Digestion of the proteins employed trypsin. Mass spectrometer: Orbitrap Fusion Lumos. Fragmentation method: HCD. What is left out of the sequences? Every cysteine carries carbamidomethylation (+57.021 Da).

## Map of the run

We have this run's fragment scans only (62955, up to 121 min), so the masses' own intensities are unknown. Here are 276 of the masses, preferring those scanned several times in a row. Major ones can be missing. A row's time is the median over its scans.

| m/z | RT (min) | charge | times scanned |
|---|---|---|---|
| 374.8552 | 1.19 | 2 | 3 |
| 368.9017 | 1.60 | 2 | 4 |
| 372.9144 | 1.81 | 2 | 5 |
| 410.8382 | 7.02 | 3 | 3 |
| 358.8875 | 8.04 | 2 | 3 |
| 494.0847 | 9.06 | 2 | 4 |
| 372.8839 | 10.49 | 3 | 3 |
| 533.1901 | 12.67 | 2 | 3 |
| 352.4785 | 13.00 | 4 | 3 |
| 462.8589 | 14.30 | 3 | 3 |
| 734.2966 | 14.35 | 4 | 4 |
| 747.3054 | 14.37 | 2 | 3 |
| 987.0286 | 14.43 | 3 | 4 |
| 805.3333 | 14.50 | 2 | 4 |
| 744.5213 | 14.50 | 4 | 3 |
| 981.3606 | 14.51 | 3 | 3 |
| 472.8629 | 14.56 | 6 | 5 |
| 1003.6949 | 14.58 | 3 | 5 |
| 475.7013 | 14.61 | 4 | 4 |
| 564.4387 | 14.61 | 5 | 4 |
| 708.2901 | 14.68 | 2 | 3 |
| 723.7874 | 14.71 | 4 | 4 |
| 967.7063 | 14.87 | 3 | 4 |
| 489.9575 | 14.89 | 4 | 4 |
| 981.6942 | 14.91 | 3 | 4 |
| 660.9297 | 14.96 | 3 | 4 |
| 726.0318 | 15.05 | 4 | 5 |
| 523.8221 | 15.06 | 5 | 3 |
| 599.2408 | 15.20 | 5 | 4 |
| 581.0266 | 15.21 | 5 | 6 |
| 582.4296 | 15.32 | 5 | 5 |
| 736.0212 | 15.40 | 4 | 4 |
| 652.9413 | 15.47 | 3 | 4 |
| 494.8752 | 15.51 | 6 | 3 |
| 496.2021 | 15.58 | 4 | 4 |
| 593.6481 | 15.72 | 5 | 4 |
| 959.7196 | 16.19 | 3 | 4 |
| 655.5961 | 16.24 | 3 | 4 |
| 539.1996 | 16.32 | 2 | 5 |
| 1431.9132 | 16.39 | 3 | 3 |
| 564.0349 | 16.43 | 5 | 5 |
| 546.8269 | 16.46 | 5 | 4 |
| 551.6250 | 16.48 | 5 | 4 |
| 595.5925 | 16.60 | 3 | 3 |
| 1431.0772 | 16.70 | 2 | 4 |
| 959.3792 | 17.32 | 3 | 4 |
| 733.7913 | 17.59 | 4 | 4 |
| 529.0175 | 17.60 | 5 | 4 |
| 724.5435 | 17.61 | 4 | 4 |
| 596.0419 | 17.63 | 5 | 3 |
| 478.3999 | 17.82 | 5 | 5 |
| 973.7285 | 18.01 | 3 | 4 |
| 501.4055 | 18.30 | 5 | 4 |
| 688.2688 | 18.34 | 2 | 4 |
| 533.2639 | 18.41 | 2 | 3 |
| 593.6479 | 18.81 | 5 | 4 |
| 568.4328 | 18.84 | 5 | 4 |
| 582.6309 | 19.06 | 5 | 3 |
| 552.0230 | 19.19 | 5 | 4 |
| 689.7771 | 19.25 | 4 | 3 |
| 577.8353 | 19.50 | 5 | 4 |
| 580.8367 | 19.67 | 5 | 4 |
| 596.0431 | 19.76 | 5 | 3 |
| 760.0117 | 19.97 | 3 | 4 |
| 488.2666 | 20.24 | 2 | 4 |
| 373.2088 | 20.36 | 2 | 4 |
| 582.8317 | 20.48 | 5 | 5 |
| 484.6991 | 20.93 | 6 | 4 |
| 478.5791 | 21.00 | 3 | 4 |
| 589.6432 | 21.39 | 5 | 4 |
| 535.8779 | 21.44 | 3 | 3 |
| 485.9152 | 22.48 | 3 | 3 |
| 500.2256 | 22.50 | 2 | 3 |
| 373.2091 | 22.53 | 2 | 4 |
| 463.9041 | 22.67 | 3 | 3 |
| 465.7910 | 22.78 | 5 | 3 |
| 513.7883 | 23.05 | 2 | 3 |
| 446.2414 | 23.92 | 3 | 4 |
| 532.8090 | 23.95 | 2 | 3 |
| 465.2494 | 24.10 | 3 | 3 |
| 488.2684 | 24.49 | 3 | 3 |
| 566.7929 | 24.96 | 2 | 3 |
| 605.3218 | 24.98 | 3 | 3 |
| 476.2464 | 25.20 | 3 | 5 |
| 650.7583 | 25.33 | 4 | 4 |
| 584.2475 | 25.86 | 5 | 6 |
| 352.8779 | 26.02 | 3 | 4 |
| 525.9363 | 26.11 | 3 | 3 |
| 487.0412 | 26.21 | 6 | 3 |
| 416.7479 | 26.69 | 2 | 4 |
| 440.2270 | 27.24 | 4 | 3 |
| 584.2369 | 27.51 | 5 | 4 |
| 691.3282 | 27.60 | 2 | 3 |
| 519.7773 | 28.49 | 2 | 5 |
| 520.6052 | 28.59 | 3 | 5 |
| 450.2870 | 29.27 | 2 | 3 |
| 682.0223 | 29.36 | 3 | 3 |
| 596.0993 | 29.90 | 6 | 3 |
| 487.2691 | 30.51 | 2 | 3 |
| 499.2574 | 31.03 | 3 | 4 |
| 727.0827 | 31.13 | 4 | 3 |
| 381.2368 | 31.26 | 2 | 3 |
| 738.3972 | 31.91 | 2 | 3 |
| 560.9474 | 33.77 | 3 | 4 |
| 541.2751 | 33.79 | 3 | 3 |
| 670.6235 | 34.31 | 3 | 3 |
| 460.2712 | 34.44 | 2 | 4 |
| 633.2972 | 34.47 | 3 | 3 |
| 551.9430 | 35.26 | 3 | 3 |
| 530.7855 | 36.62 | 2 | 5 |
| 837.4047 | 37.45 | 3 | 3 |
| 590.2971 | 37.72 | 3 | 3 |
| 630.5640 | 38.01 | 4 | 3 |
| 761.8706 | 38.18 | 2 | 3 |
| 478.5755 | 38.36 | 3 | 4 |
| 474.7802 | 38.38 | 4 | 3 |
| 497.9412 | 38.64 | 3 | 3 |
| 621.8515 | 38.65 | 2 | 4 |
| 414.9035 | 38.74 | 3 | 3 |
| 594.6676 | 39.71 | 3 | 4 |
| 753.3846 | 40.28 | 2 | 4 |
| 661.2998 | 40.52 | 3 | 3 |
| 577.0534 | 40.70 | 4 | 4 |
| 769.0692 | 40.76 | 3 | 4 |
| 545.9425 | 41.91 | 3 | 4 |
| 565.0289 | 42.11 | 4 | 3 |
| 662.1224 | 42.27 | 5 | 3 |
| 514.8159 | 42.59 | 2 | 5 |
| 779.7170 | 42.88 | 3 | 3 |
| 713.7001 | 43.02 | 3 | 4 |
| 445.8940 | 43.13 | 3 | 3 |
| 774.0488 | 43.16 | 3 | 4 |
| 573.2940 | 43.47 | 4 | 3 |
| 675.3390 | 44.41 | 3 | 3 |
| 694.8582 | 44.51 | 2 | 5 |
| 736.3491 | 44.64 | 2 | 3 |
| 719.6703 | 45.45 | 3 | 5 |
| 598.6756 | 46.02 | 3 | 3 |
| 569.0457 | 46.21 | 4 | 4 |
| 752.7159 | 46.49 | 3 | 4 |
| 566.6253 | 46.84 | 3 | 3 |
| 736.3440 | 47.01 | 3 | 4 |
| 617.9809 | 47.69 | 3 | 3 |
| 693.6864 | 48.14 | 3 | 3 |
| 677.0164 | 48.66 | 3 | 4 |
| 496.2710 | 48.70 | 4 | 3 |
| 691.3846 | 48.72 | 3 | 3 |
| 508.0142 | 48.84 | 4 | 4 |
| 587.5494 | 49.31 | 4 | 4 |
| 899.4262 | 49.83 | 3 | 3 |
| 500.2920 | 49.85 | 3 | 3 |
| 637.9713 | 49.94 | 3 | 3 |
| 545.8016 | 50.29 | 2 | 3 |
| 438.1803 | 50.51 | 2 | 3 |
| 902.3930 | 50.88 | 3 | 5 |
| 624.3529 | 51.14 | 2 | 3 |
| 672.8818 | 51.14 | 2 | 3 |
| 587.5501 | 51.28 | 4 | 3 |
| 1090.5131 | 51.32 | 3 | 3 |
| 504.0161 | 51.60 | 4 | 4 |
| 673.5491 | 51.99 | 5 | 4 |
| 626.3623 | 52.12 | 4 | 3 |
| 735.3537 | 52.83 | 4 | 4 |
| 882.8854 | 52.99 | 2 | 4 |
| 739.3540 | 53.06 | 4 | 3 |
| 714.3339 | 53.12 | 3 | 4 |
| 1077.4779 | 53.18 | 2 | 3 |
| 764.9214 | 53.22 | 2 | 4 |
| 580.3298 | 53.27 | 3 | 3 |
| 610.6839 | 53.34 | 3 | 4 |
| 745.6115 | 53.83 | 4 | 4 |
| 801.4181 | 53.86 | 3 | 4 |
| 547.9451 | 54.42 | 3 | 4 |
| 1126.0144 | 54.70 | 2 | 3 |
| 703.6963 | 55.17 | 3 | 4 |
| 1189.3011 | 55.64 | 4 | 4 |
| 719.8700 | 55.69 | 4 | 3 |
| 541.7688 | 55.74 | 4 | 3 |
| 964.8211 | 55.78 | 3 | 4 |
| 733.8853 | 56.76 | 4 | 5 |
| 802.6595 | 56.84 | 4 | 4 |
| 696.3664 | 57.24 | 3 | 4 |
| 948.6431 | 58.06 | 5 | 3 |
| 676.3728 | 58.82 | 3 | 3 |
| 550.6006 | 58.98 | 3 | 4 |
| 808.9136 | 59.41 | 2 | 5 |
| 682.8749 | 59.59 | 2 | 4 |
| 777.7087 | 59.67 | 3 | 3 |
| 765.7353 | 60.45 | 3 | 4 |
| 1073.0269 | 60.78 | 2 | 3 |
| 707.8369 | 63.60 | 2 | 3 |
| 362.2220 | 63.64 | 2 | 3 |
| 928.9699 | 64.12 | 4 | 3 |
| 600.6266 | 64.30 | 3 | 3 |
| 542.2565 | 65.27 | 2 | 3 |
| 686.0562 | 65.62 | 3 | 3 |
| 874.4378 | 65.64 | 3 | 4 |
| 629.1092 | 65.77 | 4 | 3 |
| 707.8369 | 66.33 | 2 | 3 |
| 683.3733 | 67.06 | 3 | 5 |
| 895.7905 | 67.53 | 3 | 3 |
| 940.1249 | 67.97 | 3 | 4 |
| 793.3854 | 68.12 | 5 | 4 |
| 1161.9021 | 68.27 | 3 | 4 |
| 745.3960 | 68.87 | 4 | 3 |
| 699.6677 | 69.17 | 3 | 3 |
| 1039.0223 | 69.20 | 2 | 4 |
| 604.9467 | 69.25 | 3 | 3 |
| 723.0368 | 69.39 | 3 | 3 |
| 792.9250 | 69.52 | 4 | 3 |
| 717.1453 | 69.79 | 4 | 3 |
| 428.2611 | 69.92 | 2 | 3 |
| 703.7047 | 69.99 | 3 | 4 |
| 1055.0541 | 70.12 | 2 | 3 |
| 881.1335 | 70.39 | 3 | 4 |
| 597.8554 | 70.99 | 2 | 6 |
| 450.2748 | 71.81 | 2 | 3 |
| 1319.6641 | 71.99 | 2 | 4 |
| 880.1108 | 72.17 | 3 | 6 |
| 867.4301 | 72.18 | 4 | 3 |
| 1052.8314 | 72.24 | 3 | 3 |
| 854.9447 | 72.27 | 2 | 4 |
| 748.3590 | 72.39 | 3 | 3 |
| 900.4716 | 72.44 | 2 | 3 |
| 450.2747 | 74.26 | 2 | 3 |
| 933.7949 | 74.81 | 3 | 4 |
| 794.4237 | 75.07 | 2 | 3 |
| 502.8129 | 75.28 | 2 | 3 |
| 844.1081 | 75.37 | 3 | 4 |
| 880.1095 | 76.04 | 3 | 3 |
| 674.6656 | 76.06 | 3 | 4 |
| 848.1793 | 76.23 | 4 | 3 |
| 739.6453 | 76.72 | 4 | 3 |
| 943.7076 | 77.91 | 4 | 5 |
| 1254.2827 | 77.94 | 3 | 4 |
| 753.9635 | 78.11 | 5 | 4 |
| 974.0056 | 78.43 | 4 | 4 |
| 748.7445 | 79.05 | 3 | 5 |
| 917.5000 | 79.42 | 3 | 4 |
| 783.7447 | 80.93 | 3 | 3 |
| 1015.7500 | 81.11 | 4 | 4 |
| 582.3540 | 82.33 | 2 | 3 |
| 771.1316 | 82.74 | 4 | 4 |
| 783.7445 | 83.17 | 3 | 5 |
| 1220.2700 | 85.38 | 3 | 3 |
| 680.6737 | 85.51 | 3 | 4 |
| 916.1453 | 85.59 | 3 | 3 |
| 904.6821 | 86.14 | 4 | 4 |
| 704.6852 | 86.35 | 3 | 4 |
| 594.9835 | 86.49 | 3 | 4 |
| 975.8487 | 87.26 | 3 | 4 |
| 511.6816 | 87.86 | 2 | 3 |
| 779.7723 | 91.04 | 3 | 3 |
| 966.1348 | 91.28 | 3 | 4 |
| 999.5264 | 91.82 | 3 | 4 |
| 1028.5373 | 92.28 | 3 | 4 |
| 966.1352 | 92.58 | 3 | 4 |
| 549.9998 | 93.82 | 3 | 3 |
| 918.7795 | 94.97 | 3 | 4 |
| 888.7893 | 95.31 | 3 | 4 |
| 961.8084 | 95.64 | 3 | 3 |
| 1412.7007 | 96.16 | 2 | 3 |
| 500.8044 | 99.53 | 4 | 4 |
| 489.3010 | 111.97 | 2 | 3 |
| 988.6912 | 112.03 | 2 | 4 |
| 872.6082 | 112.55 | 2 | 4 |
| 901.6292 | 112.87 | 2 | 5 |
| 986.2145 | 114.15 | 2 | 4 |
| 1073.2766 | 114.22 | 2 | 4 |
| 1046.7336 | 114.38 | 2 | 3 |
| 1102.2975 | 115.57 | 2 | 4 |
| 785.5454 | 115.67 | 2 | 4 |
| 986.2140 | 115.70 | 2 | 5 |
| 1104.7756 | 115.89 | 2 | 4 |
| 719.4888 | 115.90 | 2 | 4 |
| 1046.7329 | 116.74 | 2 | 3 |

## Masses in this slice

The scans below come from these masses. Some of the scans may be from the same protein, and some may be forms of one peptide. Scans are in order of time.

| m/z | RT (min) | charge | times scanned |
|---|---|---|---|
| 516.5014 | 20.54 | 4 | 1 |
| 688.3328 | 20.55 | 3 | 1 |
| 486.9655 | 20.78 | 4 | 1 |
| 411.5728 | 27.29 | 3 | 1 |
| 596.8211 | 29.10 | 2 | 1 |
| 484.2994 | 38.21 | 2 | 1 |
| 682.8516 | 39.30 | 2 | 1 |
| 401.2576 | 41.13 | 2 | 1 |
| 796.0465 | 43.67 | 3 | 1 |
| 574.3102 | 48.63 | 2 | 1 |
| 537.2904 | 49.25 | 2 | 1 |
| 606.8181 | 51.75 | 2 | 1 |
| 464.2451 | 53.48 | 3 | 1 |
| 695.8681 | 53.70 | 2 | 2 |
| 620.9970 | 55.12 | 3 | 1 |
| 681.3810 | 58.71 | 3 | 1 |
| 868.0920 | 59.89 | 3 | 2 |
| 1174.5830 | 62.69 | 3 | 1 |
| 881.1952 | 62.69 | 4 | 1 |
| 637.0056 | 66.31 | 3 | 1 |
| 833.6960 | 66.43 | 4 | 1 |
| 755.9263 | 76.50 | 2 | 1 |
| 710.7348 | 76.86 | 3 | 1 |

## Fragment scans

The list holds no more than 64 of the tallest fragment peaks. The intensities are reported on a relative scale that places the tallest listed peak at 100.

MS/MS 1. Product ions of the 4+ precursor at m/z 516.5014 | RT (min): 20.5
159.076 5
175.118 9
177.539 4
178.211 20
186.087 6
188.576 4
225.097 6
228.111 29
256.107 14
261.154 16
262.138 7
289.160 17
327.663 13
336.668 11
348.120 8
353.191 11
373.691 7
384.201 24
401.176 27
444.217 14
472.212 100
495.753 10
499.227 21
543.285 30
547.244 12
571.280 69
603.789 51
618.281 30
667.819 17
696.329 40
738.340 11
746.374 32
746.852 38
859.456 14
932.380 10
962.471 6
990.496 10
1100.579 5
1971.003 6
Peak labels: {"175.12": "y1", "289.16": "y2", "547.24": "y4", "618.28": "y5", "746.37": "y6", "373.69": "y6²⁺", "859.46": "y7", "990.50": "y8", "495.75": "y8²⁺", "603.79": "y10²⁺", "667.82": "y11²⁺", "696.33": "y12²⁺", "746.85": "y13²⁺", "401.18": "b3", "472.21": "b4", "571.28": "b5", "336.67": "b6²⁺", "738.34": "y13-NH3²⁺", "327.66": "b6-H2O²⁺", "444.22": "a4", "543.29": "a5", "159.08": "internal TG", "186.09": "internal GQ", "348.12": "internal SEM"}
Proposed peptide: RDEAVTGQSEMLKAEENR
How sure: 99%

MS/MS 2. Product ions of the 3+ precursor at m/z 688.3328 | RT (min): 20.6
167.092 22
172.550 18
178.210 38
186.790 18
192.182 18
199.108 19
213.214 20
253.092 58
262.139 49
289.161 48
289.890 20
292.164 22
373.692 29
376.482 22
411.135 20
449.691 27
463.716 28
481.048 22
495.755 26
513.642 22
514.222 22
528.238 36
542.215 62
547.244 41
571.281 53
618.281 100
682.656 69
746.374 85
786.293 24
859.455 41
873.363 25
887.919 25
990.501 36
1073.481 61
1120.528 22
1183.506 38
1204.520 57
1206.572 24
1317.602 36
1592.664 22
Same neutral mass as scan 1, at another charge and at about the same time. The peaks in common include that scan's y2, y4, y5, y6, y6²⁺, y7, y8 and y8²⁺.
Peak labels: {"289.16": "y2", "547.24": "y4", "618.28": "y5", "746.37": "y6", "373.69": "y6²⁺", "859.46": "y7", "990.50": "y8", "495.76": "y8²⁺", "1206.57": "y10", "571.28": "b5", "1073.48": "b10", "1204.52": "b11", "1317.60": "b12", "887.92": "b16²⁺", "463.72": "b9-H2O²⁺", "528.24": "b10-H2O²⁺", "682.66": "p-NH3³⁺"}
Proposed peptide: RDEAVTGQSEMLKAEENR
How sure: 90%

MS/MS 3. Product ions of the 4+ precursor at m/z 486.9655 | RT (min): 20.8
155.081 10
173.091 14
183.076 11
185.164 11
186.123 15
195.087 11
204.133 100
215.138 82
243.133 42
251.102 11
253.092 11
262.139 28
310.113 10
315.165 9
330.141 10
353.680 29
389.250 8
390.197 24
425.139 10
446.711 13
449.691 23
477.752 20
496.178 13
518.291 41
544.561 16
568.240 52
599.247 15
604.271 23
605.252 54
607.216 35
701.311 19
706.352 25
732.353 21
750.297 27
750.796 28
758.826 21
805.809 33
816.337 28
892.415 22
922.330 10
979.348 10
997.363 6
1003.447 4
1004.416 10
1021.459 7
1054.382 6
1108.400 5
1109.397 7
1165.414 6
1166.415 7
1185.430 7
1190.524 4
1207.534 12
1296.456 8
Peak labels: {"204.13": "y2", "390.20": "y4", "518.29": "y5", "706.35": "y7", "353.68": "y7²⁺", "892.42": "y9", "446.71": "y9²⁺", "1021.46": "y10", "1207.53": "y11", "604.27": "y11²⁺", "701.31": "y13²⁺", "758.83": "y14²⁺", "816.34": "y15²⁺", "544.56": "y15³⁺", "568.24": "y16³⁺", "243.13": "b2", "186.12": "y2-H2O", "1003.45": "y10-H2O", "215.14": "a2", "195.09": "internal GH", "310.11": "internal DGH", "315.17": "internal KAD", "425.14": "internal DDGH"}
Proposed peptide: IEADDGHWEGEGMKADGK
How sure: 99%

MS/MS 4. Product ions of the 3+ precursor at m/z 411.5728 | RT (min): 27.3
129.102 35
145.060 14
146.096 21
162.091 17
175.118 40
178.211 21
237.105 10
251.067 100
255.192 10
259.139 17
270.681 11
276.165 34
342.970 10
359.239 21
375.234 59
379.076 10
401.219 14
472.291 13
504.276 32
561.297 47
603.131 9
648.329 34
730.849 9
Peak labels: {"175.12": "y1", "276.17": "y2", "375.23": "y3", "504.28": "y4", "561.30": "y5", "648.33": "y6", "472.29": "b4", "259.14": "y2-NH3", "145.06": "internal SG"}
Proposed peptide: VKIMLSGEVTR
How sure: 99%

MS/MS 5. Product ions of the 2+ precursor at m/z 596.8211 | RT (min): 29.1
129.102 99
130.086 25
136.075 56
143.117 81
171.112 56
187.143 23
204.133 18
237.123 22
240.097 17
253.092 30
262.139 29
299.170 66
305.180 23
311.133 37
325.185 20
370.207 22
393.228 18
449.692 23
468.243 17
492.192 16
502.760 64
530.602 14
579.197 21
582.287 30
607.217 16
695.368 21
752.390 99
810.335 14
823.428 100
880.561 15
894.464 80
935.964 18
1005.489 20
Peak labels: {"204.13": "y2", "305.18": "y3", "468.24": "y4", "582.29": "y5", "695.37": "y6", "752.39": "y7", "823.43": "y8", "894.46": "y9", "171.11": "b2", "299.17": "b3", "370.21": "b4", "129.10": "y1-H2O", "130.09": "y1-NH3", "1005.49": "y10-NH3", "502.76": "y10-H2O²⁺", "143.12": "a2", "136.08": "Imm-Y"}
Proposed peptide: GLQAAGLNYTGK
How sure: 99%

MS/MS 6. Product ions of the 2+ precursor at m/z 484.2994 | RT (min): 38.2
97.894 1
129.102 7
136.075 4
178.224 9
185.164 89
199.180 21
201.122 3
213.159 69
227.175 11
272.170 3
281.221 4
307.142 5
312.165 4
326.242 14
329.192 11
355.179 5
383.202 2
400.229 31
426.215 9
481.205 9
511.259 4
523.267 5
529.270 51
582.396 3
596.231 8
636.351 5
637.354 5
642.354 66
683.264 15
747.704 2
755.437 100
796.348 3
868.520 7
Peak labels: nothing assigned
Proposed peptide: no confident match

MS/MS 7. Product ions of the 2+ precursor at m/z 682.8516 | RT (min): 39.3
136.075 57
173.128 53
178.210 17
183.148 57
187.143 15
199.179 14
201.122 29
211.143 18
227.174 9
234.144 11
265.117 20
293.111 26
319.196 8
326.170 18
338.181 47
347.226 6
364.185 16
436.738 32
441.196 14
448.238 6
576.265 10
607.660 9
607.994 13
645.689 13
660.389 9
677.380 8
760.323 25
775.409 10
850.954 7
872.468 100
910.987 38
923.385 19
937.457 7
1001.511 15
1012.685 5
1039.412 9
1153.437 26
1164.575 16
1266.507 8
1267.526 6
Peak labels: nothing assigned
Proposed peptide: no peptide assigned

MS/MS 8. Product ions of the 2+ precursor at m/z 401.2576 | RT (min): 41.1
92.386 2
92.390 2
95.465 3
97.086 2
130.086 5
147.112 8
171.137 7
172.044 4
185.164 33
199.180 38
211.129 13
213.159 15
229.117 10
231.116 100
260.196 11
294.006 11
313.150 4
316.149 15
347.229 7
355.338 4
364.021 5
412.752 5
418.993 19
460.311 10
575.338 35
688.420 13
Peak labels: {"147.11": "y1", "260.20": "y2", "347.23": "y3", "460.31": "y4", "575.34": "y5", "688.42": "y6", "130.09": "y1-NH3", "199.18": "a2", "316.15": "internal DLS"}
Proposed peptide: LLDLSLK
How sure: 99%

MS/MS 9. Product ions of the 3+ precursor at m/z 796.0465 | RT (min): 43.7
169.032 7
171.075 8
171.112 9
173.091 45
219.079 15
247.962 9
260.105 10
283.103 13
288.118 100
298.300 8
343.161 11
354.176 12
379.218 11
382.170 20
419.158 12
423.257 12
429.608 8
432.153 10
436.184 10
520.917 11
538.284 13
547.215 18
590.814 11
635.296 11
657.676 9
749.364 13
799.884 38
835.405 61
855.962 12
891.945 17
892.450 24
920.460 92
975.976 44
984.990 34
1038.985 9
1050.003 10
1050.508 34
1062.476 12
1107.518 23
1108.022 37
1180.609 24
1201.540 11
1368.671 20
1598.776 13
Peak labels: {"423.26": "y3", "538.28": "y4", "920.46": "y17²⁺", "1050.00": "y19²⁺", "1107.52": "y20²⁺", "173.09": "b2", "288.12": "b3", "419.16": "b4", "547.22": "b5", "975.98": "y18-NH3²⁺", "1108.02": "y20²⁺ isotope"}
Proposed peptide: TADMQAIATEGMSQGLDKDYLK
How sure: 90%

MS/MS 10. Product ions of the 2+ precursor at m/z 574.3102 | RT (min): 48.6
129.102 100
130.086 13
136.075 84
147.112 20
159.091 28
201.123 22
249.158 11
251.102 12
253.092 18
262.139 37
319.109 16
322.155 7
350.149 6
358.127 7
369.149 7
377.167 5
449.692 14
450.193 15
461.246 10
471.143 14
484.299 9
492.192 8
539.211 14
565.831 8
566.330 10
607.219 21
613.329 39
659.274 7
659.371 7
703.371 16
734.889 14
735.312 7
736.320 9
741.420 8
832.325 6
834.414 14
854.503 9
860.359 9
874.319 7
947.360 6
Peak labels: {"461.25": "y4", "703.37": "y6", "834.41": "y7", "201.12": "b2"}
Proposed peptide: LSLMELAQSR
How sure: 80%
Next best: something unlisted, probability 20%

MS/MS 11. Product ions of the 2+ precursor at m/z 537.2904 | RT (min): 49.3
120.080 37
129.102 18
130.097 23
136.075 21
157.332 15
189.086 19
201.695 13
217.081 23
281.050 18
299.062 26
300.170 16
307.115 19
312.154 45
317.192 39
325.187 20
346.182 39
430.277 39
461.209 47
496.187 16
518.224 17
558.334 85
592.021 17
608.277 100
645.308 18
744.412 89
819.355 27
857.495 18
Peak labels: {"317.19": "y3", "430.28": "y4", "558.33": "y5", "744.41": "y6", "857.50": "y7", "217.08": "b2", "312.15": "b3-H2O", "189.09": "a2", "300.17": "internal LW"}
Proposed peptide: DTLWQIAAR
How sure: 99%
Another precursor seems to contribute: M[+15.9949]LQESVDALFDNGR/3 at m/z 537.59, with y3 346.18, y4 461.21, b4 518.22, y5 608.28, b7 819.36

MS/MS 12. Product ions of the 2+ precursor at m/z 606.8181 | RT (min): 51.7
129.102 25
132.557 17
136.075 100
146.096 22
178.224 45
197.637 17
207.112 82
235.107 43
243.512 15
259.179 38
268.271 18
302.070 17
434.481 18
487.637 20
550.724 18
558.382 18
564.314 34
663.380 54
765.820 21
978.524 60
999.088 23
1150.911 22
Peak labels: {"564.31": "y4", "663.38": "y5", "978.52": "y8", "235.11": "b2", "207.11": "a2", "136.08": "Imm-Y"}
Proposed peptide: YASDLVEFIR
How sure: 90%

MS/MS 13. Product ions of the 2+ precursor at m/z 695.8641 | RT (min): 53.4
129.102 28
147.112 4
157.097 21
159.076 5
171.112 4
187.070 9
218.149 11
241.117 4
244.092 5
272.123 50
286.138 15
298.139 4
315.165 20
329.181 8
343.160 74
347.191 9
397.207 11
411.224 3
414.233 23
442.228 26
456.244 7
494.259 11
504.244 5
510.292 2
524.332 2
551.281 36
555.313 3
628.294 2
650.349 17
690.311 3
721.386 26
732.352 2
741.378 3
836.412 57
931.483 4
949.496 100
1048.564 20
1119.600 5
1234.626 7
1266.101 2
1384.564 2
Peak labels: {"147.11": "y1", "218.15": "y2", "347.19": "y3", "494.26": "y4", "551.28": "y5", "650.35": "y6", "721.39": "y7", "836.41": "y8", "949.50": "y9", "1048.56": "y10", "1119.60": "y11", "1234.63": "y12", "157.10": "b2", "272.12": "b3", "343.16": "b4", "442.23": "b5", "555.31": "b6", "741.38": "b8", "329.18": "y3-H2O", "931.48": "y9-H2O", "129.10": "a2", "315.17": "a4", "414.23": "a5", "159.08": "internal DA-CO", "171.11": "internal AV", "187.07": "internal DA", "286.14": "internal VDA"}
Proposed peptide: GVDAVIDAVGFEAK
How sure: 99%

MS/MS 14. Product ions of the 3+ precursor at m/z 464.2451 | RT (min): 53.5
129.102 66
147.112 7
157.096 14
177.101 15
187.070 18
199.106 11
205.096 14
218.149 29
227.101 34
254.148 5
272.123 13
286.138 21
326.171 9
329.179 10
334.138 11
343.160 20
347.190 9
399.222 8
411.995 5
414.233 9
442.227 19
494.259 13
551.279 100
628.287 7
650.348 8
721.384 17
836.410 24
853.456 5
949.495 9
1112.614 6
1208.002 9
Same neutral mass as scan 13, at another charge and at about the same time. Shared peaks include that scan's y2, y3, y4, y5, y6, y7, y8 and y9.
Peak labels: {"147.11": "y1", "218.15": "y2", "347.19": "y3", "494.26": "y4", "551.28": "y5", "650.35": "y6", "721.38": "y7", "836.41": "y8", "949.50": "y9", "157.10": "b2", "272.12": "b3", "343.16": "b4", "442.23": "b5", "329.18": "y3-H2O", "129.10": "a2", "414.23": "a5", "177.10": "internal GF-CO", "187.07": "internal DA", "205.10": "internal GF", "286.14": "internal VDA", "334.14": "internal GFE", "399.22": "internal DAVI"}
Proposed peptide: GVDAVIDAVGFEAK
How sure: 99%

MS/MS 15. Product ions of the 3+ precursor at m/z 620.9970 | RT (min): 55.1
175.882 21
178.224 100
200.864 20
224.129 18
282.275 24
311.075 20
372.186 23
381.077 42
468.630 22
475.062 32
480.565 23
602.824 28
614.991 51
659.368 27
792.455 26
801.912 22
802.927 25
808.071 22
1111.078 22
Peak labels: {"792.46": "y7", "602.82": "y10²⁺", "659.37": "y11²⁺", "802.93": "y14²⁺", "614.99": "p-H2O³⁺"}
Proposed peptide: QQVGMIFQHFNLLASK
How sure: 90%

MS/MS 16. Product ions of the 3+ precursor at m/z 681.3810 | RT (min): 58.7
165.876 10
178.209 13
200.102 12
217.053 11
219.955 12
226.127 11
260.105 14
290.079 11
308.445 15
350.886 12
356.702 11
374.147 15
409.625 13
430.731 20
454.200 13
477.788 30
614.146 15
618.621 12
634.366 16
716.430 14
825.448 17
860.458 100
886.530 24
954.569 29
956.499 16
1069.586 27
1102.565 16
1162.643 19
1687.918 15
Peak labels: {"634.37": "y6", "860.46": "y8", "430.73": "y8²⁺", "956.50": "b9", "1069.59": "b10"}
Proposed peptide: LAKGETLDQLLPEAFAVAR
How sure: 60%
Next best: something unlisted, probability 40%

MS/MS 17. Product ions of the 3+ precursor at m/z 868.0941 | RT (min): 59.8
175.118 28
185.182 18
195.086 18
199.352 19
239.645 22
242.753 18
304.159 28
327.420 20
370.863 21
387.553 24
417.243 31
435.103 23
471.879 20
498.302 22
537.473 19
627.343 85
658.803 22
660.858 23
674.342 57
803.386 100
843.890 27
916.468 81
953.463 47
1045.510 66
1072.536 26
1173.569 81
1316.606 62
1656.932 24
Peak labels: {"175.12": "y1", "304.16": "y2", "417.24": "y3", "674.34": "y5", "916.47": "y7", "1045.51": "y8", "1173.57": "y9", "498.30": "b4", "627.34": "b5", "953.46": "b8", "1316.61": "b11", "658.80": "b11²⁺", "843.89": "b14²⁺"}
Proposed peptide: LRVEEPDNFTDIQEVE[+14.0157]QEIER
How sure: 35%
Next best: LRVEEPDNFTDIQE[+14.0157]VEQEIER, probability 5%; something unlisted, probability 60%
Localization is not certain.

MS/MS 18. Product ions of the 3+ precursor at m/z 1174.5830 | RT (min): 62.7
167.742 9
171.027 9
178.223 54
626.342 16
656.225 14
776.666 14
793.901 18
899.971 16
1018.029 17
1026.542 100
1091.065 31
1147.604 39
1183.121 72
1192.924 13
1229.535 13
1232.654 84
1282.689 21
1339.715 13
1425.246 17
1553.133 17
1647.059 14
Peak labels: {"626.34": "y10²⁺", "793.90": "y13²⁺", "899.97": "y15²⁺", "1026.54": "y18²⁺", "1091.07": "y19²⁺", "1147.60": "y20²⁺", "1183.12": "y21²⁺", "1232.65": "y22²⁺", "1018.03": "y18-NH3²⁺", "656.23": "b5-H2O"}
Proposed peptide: EQWDDGNNVVAIEPGVVIGYDRNTYTNTLLR
How sure: 90%

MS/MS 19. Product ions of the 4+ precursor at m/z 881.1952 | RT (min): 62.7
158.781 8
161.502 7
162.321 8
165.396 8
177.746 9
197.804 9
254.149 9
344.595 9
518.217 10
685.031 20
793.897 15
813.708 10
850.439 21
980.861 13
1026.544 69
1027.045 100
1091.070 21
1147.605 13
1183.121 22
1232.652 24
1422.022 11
Same neutral mass as scan 18, at another charge and at about the same time. Recurring here: that scan's y13²⁺, y18²⁺, y19²⁺, y20²⁺, y21²⁺ and y22²⁺.
Peak labels: {"793.90": "y13²⁺", "850.44": "y14²⁺", "1026.54": "y18²⁺", "1091.07": "y19²⁺", "1147.61": "y20²⁺", "1183.12": "y21²⁺", "1232.65": "y22²⁺", "254.15": "internal PGV", "1027.05": "y18²⁺ isotope"}
Proposed peptide: EQWDDGNNVVAIEPGVVIGYDRNTYTNTLLR
How sure: 60%
Next best: something unlisted, probability 40%

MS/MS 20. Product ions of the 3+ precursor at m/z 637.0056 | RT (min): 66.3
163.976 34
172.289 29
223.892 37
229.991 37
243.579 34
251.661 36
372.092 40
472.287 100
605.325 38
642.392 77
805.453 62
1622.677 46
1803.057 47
Peak labels: {"472.29": "y4", "642.39": "y6", "805.45": "y7", "605.33": "b6"}
Proposed peptide: GGITYLLEQEYGISLPR
How sure: 90%

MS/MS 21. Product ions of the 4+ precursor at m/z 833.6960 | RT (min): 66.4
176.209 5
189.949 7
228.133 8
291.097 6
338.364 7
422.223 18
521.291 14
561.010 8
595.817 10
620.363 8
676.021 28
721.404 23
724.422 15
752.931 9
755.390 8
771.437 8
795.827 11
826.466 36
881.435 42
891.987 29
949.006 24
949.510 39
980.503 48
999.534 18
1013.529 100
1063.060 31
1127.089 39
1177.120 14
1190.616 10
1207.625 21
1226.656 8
Peak labels: {"422.22": "y4", "521.29": "y5", "620.36": "y6", "721.40": "y7", "881.44": "y8", "980.50": "y9", "1207.63": "y11", "724.42": "b12²⁺", "752.93": "b13²⁺", "826.47": "b14²⁺", "891.99": "b15²⁺", "949.01": "b16²⁺", "1013.53": "b17²⁺", "676.02": "b17³⁺", "1063.06": "b18²⁺", "1127.09": "b19²⁺", "228.13": "internal VQ", "949.51": "b16²⁺ isotope"}
Proposed peptide: LIDRPIRPLFPEGFMNEVQVVCTVVSTSK
How sure: 99%

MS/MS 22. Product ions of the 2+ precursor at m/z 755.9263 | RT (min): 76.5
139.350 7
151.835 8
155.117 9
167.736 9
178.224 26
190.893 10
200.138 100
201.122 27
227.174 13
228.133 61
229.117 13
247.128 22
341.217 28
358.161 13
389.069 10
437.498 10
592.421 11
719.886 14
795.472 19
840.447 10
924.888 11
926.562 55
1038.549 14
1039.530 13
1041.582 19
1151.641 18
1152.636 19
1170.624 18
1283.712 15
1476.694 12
Peak labels: {"247.13": "y2", "926.56": "y8", "1041.58": "y9", "1170.62": "y10", "1283.71": "y11", "228.13": "b2", "341.22": "b3", "1038.55": "b9", "1151.64": "b10", "229.12": "y2-H2O", "1152.64": "y10-H2O", "200.14": "a2", "227.17": "internal LL", "358.16": "internal LED"}
Proposed peptide: NLLEDPSRLLLDI
How sure: 99%

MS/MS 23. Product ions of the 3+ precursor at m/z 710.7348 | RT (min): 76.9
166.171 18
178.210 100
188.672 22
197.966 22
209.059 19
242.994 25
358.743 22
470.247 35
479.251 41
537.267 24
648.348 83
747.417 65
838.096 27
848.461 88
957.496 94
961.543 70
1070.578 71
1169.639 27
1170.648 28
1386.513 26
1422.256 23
Peak labels: {"648.35": "y5", "747.42": "y6", "848.46": "y7", "961.54": "y8", "957.50": "b9", "479.25": "b9²⁺", "1070.58": "b10", "1169.64": "b11", "470.25": "b9-H2O²⁺", "1170.65": "b11 isotope"}
Proposed peptide: LREGITATDLVLTVTQMLR
How sure: 90%

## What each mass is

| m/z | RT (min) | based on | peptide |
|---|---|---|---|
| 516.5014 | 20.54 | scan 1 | RDEAVTGQSEMLKAEENR |
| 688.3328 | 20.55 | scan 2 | RDEAVTGQSEMLKAEENR |
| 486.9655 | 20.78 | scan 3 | IEADDGHWEGEGMKADGK |
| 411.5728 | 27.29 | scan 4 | VKIMLSGEVTR |
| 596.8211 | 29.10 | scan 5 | GLQAAGLNYTGK |
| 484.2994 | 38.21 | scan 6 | unknown |
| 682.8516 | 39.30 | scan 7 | unknown |
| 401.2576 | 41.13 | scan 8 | LLDLSLK |
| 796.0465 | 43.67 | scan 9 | TADMQAIATEGMSQGLDKDYLK |
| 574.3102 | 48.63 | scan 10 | LSLMELAQSR (uncertain) |
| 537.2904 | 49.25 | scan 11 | DTLWQIAAR |
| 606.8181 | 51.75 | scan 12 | YASDLVEFIR |
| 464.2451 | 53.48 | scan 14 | GVDAVIDAVGFEAK |
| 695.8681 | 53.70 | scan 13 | GVDAVIDAVGFEAK |
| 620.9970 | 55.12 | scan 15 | QQVGMIFQHFNLLASK |
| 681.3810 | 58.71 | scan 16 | LAKGETLDQLLPEAFAVAR (uncertain) |
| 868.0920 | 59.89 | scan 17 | LRVEEPDNFTDIQEVE[+14.0157]QEIER (only a guess) |
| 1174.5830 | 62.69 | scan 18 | EQWDDGNNVVAIEPGVVIGYDRNTYTNTLLR |
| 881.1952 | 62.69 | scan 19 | EQWDDGNNVVAIEPGVVIGYDRNTYTNTLLR (uncertain) |
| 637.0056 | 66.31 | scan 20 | GGITYLLEQEYGISLPR |
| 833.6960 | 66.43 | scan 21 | LIDRPIRPLFPEGFMNEVQVVCTVVSTSK |
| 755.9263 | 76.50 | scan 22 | NLLEDPSRLLLDI |
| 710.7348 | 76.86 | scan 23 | LREGITATDLVLTVTQMLR |